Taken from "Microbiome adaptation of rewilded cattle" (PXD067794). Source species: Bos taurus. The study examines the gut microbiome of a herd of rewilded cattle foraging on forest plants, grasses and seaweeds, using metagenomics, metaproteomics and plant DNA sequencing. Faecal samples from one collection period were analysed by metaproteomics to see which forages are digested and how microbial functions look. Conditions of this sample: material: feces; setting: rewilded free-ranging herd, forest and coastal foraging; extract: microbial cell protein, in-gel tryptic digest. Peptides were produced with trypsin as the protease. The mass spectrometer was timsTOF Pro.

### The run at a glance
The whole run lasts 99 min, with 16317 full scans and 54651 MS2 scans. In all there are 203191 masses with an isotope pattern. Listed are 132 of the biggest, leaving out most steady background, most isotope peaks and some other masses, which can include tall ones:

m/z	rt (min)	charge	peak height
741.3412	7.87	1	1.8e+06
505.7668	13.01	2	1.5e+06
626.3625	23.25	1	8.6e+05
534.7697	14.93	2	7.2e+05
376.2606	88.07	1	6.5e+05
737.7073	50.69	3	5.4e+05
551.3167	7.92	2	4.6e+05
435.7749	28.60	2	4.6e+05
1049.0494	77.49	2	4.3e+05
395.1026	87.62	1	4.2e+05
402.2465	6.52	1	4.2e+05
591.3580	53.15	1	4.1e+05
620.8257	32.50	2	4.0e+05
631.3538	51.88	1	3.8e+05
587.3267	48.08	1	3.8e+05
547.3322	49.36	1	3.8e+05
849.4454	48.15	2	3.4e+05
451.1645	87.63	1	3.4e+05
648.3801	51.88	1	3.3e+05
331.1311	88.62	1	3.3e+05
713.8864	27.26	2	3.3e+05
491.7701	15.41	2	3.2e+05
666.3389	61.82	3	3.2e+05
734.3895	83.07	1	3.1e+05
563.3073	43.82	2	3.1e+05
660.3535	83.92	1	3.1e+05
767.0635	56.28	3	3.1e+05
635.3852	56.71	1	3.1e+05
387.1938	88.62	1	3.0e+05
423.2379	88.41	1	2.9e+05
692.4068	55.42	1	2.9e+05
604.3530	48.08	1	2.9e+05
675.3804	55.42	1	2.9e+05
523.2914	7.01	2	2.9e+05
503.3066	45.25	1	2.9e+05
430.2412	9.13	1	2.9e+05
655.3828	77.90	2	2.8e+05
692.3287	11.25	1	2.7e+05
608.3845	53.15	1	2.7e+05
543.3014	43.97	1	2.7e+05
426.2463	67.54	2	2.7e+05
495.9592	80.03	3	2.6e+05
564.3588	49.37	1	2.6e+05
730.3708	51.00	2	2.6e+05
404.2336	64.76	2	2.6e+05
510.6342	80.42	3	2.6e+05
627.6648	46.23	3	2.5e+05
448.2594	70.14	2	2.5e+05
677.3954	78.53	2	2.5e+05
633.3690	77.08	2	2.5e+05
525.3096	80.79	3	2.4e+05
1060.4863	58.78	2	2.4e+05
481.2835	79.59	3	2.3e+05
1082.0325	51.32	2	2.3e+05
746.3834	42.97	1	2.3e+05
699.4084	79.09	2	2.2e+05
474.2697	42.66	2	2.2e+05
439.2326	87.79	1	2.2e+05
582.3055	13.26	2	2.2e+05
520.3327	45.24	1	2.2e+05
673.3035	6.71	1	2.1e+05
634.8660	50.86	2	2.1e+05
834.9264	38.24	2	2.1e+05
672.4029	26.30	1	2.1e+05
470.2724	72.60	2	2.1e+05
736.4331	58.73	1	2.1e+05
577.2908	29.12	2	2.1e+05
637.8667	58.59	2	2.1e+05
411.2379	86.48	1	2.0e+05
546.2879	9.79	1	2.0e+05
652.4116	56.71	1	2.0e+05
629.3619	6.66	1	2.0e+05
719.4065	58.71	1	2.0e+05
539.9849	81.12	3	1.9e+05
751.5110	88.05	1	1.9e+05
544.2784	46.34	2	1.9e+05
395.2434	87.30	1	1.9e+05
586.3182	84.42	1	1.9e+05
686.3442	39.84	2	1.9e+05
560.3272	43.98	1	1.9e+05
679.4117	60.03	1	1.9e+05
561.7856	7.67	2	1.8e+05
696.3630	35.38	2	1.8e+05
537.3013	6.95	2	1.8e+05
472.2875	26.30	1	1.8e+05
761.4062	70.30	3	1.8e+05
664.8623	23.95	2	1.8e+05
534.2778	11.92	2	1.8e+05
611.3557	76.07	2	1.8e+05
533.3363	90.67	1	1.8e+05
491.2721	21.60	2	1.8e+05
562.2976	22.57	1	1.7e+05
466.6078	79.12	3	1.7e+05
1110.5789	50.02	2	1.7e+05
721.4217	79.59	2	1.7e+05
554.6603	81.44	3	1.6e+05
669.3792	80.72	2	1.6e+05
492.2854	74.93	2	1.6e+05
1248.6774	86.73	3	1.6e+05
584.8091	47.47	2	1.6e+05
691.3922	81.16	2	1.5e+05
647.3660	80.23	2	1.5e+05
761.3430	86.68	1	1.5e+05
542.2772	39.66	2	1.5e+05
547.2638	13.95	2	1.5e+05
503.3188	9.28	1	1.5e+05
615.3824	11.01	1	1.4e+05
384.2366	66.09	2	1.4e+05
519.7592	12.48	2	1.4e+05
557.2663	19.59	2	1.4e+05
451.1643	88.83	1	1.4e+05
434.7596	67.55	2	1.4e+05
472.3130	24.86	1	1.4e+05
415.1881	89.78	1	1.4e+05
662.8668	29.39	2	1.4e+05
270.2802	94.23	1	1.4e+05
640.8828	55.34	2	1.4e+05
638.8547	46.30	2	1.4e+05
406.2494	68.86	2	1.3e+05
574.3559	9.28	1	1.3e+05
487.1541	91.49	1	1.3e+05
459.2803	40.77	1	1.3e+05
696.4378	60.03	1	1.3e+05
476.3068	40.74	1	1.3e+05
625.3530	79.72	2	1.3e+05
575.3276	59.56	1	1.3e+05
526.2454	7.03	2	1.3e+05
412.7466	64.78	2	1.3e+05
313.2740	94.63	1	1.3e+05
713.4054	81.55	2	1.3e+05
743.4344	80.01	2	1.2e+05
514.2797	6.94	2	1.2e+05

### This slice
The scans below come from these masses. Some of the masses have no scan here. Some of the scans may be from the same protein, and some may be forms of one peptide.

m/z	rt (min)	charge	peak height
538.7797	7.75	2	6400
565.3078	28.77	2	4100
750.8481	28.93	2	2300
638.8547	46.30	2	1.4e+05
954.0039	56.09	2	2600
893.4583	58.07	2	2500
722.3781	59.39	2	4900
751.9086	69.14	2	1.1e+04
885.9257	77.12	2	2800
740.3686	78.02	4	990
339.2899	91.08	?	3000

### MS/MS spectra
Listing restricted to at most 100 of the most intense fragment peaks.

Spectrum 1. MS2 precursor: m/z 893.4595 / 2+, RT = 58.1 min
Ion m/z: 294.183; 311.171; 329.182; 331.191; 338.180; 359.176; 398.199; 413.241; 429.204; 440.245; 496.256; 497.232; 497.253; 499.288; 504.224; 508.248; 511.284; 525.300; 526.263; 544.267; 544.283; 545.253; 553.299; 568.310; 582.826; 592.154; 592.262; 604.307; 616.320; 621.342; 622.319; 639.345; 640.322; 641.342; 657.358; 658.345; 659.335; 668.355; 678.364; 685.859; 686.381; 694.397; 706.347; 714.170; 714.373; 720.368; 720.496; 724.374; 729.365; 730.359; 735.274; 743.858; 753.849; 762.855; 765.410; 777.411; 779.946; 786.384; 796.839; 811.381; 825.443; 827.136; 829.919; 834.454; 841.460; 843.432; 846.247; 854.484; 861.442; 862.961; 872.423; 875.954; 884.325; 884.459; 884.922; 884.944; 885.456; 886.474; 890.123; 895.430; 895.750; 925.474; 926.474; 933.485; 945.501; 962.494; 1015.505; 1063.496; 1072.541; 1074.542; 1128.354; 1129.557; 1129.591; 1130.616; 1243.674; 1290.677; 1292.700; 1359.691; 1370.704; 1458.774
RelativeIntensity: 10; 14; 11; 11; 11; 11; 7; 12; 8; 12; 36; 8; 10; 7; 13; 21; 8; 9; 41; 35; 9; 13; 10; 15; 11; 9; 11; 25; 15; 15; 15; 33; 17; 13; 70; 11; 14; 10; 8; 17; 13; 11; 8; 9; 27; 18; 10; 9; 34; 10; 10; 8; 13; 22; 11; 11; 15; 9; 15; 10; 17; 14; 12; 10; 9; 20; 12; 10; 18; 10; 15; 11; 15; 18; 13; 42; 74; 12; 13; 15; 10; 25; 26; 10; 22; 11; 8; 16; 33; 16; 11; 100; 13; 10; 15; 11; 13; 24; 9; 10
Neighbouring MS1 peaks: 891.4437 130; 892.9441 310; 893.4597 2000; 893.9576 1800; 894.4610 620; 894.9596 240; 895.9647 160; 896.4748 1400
Best hit: GASISQLGFTTNLSAYR, very high, 99%
Source protein: Choline transporter-like protein 4 (SLC44A4, A3KMY4)
Peak labels:
* 338.180 = y2
* 496.256 = y4
* 925.474 = y8
* 1072.541 = y9
* 1129.557 = y10
* 1370.704 = y12
* 685.859 = y12^2+
* 729.365 = y13^2+
* 329.182 = b4
* 544.267 = b6
* 657.358 = b7
* 714.373 = b8
* 861.442 = b9
* 962.494 = b10
* 1290.677 = b13
* 706.347 = y6-NH3
* 720.368 = y13-H2O^2+
* 777.411 = y14-NH3^2+
* 311.171 = b4-H2O
* 398.199 = b5-H2O
* 526.263 = b6-H2O
* 639.345 = b7-H2O
* 640.322 = b7-NH3
* 843.432 = b9-H2O
* 1359.691 = b14-H2O
* 686.381 = a8
* 884.459 = prec-H2O^2+
* 884.944 = prec-NH3^2+
* 926.474 = y8 M+1

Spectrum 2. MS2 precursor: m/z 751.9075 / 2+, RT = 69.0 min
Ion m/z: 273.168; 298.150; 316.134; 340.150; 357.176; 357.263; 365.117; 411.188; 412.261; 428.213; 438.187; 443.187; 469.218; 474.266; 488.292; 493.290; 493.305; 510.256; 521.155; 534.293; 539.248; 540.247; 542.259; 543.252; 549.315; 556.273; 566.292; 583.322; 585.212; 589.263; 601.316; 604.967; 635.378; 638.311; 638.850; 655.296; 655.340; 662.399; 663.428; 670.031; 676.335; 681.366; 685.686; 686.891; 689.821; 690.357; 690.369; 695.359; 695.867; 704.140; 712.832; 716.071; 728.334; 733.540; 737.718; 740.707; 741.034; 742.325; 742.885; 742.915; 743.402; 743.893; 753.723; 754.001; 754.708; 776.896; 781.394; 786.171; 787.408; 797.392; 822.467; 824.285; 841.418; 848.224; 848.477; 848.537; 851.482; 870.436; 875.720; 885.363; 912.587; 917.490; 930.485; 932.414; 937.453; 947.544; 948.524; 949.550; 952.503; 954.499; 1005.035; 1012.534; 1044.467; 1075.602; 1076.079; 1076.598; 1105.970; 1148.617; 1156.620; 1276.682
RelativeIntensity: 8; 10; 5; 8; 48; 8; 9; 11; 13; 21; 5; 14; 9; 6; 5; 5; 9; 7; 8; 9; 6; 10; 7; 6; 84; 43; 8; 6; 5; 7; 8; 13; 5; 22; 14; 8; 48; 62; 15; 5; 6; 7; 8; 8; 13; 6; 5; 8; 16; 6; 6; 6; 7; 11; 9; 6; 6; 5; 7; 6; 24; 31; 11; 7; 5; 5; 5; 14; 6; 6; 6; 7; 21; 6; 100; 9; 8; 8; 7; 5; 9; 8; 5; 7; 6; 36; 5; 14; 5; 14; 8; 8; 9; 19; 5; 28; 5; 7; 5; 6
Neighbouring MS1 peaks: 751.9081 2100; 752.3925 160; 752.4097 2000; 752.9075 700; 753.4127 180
Best hit: INEAQVWIGGFIR, very high, 99%
Source protein: PRG3 protein (PRG3, A4IFV9)
Peak labels:
* 549.315 = y5
* 662.399 = y6
* 848.477 = y7
* 947.544 = y8
* 1075.602 = y9
* 695.359 = y12^2+
* 357.176 = b3
* 428.213 = b4
* 556.273 = b5
* 655.340 = b6
* 841.418 = b7
* 954.499 = b8
* 340.150 = b3-NH3
* 411.188 = b4-NH3
* 539.248 = b5-NH3
* 638.311 = b6-NH3
* 743.402 = prec-NH3^2+
* 443.187 = int NEAQ

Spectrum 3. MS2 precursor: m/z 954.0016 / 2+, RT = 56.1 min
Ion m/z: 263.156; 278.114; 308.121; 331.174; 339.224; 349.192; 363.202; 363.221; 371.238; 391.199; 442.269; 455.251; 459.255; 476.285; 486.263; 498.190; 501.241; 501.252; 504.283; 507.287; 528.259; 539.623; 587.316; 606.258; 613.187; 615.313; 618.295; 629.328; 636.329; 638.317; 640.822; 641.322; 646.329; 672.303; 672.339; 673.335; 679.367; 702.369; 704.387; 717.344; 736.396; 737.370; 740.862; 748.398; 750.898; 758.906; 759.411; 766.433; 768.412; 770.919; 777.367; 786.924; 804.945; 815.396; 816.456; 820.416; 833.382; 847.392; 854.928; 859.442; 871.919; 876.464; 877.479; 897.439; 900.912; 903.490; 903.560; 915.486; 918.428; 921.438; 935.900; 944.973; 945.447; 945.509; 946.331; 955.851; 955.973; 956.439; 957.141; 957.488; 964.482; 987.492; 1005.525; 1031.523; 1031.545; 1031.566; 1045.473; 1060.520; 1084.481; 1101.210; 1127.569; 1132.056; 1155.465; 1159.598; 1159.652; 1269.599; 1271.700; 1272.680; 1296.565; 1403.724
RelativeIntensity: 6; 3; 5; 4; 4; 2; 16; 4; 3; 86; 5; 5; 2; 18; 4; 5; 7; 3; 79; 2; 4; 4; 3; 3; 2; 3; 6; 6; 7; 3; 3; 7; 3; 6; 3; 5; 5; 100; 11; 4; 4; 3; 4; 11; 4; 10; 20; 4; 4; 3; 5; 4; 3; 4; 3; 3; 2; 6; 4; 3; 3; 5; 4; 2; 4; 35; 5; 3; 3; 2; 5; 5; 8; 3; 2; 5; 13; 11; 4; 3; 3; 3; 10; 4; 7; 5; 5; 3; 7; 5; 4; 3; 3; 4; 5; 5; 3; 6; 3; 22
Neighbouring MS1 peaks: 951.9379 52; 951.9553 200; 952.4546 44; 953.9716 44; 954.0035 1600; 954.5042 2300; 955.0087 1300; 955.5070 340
Best hit: GGYIIPFQQPAVTTTASR, high, 90%
Source protein: Sucrase-isomaltase (SI, E1BGH5)
Peak labels:
* 636.329 = y6
* 903.490 = y9
* 1031.545 = y10
* 1159.598 = y11
* 1403.724 = y13
* 702.369 = y13^2+
* 758.906 = y14^2+
* 278.114 = b3
* 391.199 = b4
* 504.283 = b5
* 748.398 = b7
* 876.464 = b8
* 1271.700 = b12
* 486.263 = b5-H2O
* 859.442 = b8-NH3
* 987.492 = b9-NH3
* 363.202 = a4
* 476.285 = a5
* 945.509 = prec-NH3^2+

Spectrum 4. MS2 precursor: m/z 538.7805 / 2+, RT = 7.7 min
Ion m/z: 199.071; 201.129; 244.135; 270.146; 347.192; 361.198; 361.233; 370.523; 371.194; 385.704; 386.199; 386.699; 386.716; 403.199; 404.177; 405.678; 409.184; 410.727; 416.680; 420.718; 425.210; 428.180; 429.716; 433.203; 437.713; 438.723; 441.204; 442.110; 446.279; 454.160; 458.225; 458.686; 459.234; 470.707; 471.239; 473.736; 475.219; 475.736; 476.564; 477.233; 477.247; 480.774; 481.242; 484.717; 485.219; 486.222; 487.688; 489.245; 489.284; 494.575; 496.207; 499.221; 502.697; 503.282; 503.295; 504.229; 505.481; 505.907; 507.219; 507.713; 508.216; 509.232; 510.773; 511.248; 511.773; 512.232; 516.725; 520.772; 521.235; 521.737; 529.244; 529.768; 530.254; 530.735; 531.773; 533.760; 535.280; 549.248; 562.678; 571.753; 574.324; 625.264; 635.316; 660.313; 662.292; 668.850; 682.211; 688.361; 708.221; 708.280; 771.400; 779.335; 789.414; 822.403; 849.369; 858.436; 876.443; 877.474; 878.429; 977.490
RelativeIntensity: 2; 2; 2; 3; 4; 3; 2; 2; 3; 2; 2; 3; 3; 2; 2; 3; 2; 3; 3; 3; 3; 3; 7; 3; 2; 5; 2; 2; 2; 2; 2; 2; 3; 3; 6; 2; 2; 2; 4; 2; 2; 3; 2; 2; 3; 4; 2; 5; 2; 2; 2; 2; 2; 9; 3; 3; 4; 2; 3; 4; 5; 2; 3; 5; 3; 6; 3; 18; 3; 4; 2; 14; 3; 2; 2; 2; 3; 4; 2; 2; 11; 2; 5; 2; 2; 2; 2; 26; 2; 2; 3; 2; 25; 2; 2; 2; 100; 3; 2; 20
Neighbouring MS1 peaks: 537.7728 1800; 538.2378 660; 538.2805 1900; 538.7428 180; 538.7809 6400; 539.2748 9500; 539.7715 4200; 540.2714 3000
Best hit: VTSTNAGVEAK, very high, 99%
Source protein: Sucrase-isomaltase (SI, E1BGH5)
Peak labels:
* 347.192 = y3
* 503.282 = y5
* 574.324 = y6
* 688.361 = y7
* 789.414 = y8
* 876.443 = y9
* 438.723 = y9^2+
* 977.490 = y10
* 489.245 = y10^2+
* 771.400 = y8-H2O
* 386.199 = y8-H2O^2+
* 386.699 = y8-NH3^2+
* 858.436 = y9-H2O
* 429.716 = y9-H2O^2+
* 270.146 = b3-H2O
* 371.194 = b4-H2O
* 486.222 = b5-NH3
* 404.177 = int TSTN

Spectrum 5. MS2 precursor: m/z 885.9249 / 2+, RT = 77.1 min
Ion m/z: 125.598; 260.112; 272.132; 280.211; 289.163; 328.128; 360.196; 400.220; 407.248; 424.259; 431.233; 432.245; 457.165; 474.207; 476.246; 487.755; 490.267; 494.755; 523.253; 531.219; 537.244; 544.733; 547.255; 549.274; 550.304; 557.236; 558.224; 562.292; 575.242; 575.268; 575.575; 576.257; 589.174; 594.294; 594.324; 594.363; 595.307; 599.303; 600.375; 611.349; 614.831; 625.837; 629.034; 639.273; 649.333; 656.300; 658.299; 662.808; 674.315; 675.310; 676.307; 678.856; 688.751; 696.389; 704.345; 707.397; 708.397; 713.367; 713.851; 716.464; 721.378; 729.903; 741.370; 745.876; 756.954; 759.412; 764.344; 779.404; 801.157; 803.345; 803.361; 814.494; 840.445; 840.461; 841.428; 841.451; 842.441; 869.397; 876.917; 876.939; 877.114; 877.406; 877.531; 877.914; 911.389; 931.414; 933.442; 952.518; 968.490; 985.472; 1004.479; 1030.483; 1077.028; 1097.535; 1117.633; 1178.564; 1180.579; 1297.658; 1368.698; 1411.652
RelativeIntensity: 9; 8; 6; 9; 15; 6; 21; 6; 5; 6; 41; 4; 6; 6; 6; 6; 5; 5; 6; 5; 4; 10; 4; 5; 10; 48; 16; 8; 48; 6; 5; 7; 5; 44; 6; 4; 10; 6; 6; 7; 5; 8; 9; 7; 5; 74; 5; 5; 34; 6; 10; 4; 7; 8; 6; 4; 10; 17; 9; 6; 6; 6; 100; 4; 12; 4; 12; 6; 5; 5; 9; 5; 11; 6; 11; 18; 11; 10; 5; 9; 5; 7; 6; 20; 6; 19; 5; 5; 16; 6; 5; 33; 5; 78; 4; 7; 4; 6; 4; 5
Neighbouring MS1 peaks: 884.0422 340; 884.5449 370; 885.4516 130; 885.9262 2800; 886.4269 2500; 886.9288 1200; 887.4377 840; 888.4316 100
Best hit: [Gln->pyro-Glu]-QFSQTVEQVFYAANR, very high, 99%
Source protein: Choline transporter-like protein 4 (SLC44A4, A3KMY4)
Peak labels:
* 289.163 = y2
* 360.196 = y3
* 431.233 = y4
* 594.294 = y5
* 741.370 = y6
* 840.445 = y7
* 968.490 = y8
* 1097.535 = y9
* 549.274 = y9^2+
* 1297.658 = y11
* 649.333 = y11^2+
* 713.367 = y12^2+
* 474.207 = b4
* 575.242 = b5
* 674.315 = b6
* 803.361 = b7
* 931.414 = b8
* 1030.483 = b9
* 1411.652 = b12
* 272.132 = y2-NH3
* 476.246 = y8-NH3^2+
* 704.345 = y12-H2O^2+
* 328.128 = b3-H2O
* 457.165 = b4-NH3
* 557.236 = b5-H2O
* 558.224 = b5-NH3
* 656.300 = b6-H2O
* 547.255 = a5
* 876.917 = prec-H2O^2+
* 877.406 = prec-NH3^2+

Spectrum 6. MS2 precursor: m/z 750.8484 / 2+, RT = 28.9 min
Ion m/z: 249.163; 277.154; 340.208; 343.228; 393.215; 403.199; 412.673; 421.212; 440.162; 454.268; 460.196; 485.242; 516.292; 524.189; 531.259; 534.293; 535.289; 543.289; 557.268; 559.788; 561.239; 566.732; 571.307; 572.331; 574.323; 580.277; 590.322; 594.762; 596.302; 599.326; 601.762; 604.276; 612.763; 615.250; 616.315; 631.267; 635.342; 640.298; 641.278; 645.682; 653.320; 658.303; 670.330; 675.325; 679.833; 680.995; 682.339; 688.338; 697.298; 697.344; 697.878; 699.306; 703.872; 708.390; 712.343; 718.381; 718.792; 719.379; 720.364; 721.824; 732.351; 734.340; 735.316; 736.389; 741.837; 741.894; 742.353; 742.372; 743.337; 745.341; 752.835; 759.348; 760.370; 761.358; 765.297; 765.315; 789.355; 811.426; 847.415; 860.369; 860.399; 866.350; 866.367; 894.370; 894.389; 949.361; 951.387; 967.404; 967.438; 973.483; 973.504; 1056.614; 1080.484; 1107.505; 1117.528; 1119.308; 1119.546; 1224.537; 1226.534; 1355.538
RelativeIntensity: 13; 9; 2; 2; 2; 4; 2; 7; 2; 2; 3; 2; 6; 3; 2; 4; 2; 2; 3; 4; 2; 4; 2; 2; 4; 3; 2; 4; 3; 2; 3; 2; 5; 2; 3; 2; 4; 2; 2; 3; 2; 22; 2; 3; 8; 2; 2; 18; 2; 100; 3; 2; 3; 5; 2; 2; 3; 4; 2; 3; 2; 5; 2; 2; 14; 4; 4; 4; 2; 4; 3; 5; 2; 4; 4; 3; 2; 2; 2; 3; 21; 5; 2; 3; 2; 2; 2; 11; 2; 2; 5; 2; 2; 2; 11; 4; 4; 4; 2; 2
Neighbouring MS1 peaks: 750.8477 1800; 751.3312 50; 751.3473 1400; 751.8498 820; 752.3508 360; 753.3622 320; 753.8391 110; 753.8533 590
Best hit: YLGSLTTP[Oxidation]TC[Carbamidomethyl]DEK, very low, 30%
Source protein: Carbonic anhydrase 4 (CA4, Q95323), if the peptide is right
Peak labels:
* 765.315 = y6
* 866.350 = y7
* 967.404 = y8
* 1080.484 = y9
* 1224.537 = y11
* 612.763 = y11^2+
* 277.154 = b2
* 421.212 = b4
* 534.293 = b5
* 635.342 = b6
* 736.389 = b7
* 403.199 = b4-H2O
* 516.292 = b5-H2O
* 718.381 = b7-H2O
* 249.163 = a2
* 393.215 = a4
* 708.390 = a7
* 741.837 = prec-H2O^2+

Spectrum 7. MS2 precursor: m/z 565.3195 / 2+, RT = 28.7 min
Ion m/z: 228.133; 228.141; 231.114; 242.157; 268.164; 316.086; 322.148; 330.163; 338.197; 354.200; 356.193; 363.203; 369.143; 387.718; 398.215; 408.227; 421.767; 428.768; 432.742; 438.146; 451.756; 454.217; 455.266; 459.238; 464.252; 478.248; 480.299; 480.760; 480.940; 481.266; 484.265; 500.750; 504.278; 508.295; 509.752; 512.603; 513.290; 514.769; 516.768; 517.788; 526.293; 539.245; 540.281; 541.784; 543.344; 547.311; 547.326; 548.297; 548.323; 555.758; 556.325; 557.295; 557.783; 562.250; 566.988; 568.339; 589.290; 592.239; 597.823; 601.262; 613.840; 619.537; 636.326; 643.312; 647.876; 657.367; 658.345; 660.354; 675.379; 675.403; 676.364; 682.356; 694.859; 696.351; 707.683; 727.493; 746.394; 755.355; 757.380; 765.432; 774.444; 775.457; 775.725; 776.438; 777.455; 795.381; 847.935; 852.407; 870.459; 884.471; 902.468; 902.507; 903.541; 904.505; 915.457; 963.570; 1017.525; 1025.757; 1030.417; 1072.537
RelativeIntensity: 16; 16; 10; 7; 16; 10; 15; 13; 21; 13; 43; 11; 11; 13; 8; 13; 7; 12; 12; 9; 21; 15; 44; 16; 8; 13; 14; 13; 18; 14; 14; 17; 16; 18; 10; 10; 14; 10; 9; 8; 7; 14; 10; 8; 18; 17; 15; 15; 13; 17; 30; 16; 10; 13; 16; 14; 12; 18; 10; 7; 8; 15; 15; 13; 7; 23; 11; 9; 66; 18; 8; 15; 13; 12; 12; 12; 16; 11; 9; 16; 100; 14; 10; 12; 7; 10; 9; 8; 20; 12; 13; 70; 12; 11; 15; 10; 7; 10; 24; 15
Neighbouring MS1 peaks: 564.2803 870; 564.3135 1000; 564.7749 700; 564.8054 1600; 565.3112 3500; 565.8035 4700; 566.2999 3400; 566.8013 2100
Best hit: NLQVQSLATR, very high, 98%
Source protein: PRG3 protein (PRG3, A4IFV9)
Peak labels:
* 547.326 = y5
* 675.379 = y6
* 338.197 = y6^2+
* 774.444 = y7
* 902.507 = y8
* 451.756 = y8^2+
* 508.295 = y9^2+
* 228.133 = b2
* 356.193 = b3
* 455.266 = b4
* 657.367 = y6-H2O
* 658.345 = y6-NH3
* 765.432 = b7-H2O
* 556.325 = prec-H2O^2+

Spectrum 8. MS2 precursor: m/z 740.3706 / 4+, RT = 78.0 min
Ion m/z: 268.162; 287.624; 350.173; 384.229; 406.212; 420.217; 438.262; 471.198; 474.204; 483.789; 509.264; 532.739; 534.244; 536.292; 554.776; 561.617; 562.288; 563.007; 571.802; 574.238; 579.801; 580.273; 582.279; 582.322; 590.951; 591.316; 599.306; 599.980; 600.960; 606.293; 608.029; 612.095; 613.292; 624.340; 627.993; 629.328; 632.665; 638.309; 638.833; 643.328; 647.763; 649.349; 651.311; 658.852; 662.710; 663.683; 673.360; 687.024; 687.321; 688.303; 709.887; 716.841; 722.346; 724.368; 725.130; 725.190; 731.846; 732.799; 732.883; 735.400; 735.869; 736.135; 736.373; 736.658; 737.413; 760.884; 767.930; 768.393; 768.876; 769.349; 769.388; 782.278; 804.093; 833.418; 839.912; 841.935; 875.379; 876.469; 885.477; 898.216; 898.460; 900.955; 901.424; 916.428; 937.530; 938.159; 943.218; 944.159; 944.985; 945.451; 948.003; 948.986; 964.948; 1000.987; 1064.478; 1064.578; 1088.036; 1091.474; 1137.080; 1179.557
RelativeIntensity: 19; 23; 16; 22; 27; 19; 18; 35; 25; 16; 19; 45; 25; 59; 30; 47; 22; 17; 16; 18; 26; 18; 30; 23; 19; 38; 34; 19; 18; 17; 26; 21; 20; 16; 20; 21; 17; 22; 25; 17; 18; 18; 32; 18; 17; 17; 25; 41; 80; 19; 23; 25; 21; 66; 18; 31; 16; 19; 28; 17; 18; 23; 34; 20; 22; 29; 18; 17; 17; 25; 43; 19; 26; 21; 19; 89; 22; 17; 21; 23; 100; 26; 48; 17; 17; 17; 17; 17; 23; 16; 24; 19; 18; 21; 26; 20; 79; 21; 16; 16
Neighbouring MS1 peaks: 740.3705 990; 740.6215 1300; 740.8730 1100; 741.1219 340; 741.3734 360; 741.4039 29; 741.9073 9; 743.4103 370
Best hit: RPWFAGDKLSYVDFLVYDVLDM[Oxidation]HR, high, 90%
Source protein: glutathione transferase (GSTM2, A5PKM0)
Peak labels:
* 574.238 = y4
* 287.624 = y4^2+
* 687.321 = y5
* 901.424 = y7
* 1064.478 = y8
* 532.739 = y8^2+
* 582.279 = y9^2+
* 638.833 = y10^2+
* 600.960 = y14^3+
* 1000.987 = y16^2+
* 536.292 = b9^2+
* 579.801 = b10^2+
* 768.393 = b13^2+
* 841.935 = b14^2+
* 561.617 = b14^3+
* 898.460 = b15^2+
* 599.306 = b15^3+
* 948.003 = b16^2+
* 833.418 = b14-NH3^2+
* 724.368 = prec-CH4SO^4+
* 735.869 = prec-H2O^4+
* 350.173 = int SYV

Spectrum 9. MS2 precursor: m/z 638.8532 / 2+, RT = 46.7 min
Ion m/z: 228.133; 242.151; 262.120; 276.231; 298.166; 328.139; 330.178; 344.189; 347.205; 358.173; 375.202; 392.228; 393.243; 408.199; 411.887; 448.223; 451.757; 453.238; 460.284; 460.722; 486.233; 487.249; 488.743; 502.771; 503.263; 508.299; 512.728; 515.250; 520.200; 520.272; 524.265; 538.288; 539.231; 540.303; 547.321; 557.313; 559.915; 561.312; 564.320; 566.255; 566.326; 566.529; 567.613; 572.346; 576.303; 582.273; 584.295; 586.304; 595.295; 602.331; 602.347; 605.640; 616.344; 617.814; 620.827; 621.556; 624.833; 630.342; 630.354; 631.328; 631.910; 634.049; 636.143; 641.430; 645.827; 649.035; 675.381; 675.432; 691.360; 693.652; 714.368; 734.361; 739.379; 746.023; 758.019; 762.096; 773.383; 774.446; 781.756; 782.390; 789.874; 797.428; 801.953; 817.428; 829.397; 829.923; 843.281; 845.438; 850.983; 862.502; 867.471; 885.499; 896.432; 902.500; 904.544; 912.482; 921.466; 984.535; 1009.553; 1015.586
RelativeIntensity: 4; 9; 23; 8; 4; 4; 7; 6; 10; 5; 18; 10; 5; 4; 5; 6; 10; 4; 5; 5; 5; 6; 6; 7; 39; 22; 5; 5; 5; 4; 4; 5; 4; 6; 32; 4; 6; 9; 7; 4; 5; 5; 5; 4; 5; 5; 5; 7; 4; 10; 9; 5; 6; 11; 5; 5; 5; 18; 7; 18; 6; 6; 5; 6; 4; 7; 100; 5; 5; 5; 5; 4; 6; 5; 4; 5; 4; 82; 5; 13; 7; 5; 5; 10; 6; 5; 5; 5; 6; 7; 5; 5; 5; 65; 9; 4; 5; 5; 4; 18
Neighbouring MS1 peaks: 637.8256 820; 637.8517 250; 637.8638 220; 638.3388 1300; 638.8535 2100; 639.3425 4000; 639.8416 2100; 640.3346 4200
Compared with scan 7, this peptide measures about 147.07 Da heavier. Recurring here: scan 7's y5, y6, y7, y8, y8^2+ and y9^2+. Shifted by that mass: that scan's b2 to 375.202 (b3 here), b3 to 503.263 (b4 here), b4 to 602.331 (b5 here).
Best hit: FNLQVQSLATR, very high, 99%
Source protein: PRG3 protein (PRG3, A4IFV9)
Peak labels:
* 347.205 = y3
* 460.284 = y4
* 547.321 = y5
* 675.381 = y6
* 774.446 = y7
* 902.500 = y8
* 451.757 = y8^2+
* 1015.586 = y9
* 508.299 = y9^2+
* 262.120 = b2
* 375.202 = b3
* 503.263 = b4
* 602.331 = b5
* 817.428 = b7
* 330.178 = y3-NH3
* 358.173 = b3-NH3
* 486.233 = b4-NH3
* 912.482 = b8-H2O
* 630.342 = prec-NH3^2+
* 228.133 = int NL
* 242.151 = int LQ

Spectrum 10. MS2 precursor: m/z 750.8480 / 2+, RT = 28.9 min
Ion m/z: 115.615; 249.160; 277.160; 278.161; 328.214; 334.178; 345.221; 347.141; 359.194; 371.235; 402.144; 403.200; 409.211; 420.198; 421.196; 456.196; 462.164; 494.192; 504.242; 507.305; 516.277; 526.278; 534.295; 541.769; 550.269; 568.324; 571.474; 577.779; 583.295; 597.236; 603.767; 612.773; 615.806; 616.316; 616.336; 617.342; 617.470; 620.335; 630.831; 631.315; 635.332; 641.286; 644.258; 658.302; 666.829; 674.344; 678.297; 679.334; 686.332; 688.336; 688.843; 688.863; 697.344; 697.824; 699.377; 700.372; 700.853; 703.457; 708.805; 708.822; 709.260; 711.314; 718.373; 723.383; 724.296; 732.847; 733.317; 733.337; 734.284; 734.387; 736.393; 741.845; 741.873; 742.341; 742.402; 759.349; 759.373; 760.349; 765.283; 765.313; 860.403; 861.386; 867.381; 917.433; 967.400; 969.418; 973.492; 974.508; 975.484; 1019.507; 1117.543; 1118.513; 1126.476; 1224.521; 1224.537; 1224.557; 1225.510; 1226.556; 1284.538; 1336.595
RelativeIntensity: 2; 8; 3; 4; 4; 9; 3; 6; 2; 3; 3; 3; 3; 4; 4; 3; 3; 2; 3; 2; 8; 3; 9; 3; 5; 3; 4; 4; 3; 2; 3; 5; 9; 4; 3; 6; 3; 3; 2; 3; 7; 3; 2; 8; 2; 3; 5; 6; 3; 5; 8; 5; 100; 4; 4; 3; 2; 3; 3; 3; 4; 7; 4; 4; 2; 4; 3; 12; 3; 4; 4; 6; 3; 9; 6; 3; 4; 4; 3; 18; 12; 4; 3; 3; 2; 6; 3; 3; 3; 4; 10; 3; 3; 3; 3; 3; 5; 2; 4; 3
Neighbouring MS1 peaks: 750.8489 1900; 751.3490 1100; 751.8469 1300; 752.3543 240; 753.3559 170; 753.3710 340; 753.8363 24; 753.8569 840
Best hit: unidentified

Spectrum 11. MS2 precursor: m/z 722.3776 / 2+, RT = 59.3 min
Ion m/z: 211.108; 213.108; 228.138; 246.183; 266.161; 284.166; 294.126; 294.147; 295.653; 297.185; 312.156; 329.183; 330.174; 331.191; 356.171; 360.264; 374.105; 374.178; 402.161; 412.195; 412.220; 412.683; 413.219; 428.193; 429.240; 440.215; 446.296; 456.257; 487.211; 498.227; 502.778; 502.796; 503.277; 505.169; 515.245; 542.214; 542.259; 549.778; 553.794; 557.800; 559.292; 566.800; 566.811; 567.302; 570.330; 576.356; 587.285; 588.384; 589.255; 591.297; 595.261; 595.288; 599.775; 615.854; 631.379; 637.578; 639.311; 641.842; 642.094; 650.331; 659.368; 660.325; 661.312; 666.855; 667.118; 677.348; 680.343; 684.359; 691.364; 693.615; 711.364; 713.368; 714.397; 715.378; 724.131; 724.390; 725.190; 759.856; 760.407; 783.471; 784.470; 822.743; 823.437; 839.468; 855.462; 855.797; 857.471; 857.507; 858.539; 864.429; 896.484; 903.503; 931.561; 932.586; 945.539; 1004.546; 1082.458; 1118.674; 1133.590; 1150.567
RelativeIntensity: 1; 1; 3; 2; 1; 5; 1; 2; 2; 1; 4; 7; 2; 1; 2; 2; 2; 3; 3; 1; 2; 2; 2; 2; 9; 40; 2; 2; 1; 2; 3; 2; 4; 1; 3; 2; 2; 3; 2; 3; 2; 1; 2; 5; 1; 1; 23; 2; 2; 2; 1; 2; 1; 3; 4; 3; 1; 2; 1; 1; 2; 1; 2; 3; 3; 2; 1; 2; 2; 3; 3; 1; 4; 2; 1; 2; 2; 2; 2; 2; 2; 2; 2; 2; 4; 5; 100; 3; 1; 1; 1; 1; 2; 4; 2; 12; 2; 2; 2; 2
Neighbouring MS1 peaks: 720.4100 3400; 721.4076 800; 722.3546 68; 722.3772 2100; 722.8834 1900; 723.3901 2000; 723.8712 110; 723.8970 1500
Best hit: [Gln->pyro-Glu]-QTVQFPEANSLVK, very high, 99%
Source protein: C1QC protein (C1QC, Q1RMH5)
Peak labels:
* 246.183 = y2
* 446.296 = y4
* 631.379 = y6
* 760.407 = y7
* 857.471 = y8
* 429.240 = y8^2+
* 1004.546 = y9
* 502.778 = y9^2+
* 566.800 = y10^2+
* 666.855 = y12^2+
* 312.156 = b3
* 440.215 = b4
* 587.285 = b5
* 839.468 = y8-H2O
* 557.800 = y10-H2O^2+
* 294.147 = b3-H2O
* 284.166 = a3
* 412.220 = a4
* 559.292 = a5
* 713.368 = prec-H2O^2+
* 329.183 = int TVQ
* 402.161 = int EANS

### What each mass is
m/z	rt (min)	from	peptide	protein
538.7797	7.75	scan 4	VTSTNAGVEAK	Sucrase-isomaltase (E1BGH5)
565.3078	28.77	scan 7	NLQVQSLATR	PRG3
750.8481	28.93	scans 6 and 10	YLGSLTTP[Oxidation]TC[Carbamidomethyl]DEK (only a guess)	CA4, if the peptide is right
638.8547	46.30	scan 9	FNLQVQSLATR	PRG3
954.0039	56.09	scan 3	GGYIIPFQQPAVTTTASR	Sucrase-isomaltase (E1BGH5)
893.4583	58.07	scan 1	GASISQLGFTTNLSAYR	SLC44A4
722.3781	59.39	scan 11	[Gln->pyro-Glu]-QTVQFPEANSLVK	C1QC
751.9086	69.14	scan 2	INEAQVWIGGFIR	PRG3
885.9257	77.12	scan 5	[Gln->pyro-Glu]-QFSQTVEQVFYAANR	SLC44A4
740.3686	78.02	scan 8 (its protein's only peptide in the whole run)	RPWFAGDKLSYVDFLVYDVLDM[Oxidation]HR	GSTM2 (rests on one peptide)
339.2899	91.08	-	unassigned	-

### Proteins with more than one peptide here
- Scans 1 and 5: 2 peptides of Choline transporter-like protein 4 (SLC44A4, A3KMY4). These scans cover residues 130-144 and 285-301 of its 707 residues.
- Scans 2, 7 and 9: 3 peptides of PRG3 protein (PRG3, A4IFV9). These scans cover residues 137-160 of its 218 residues.
- Scans 3 and 4: 2 peptides of Sucrase-isomaltase (SI, E1BGH5). These scans cover residues 105-115 and 779-796 of its 1812 residues.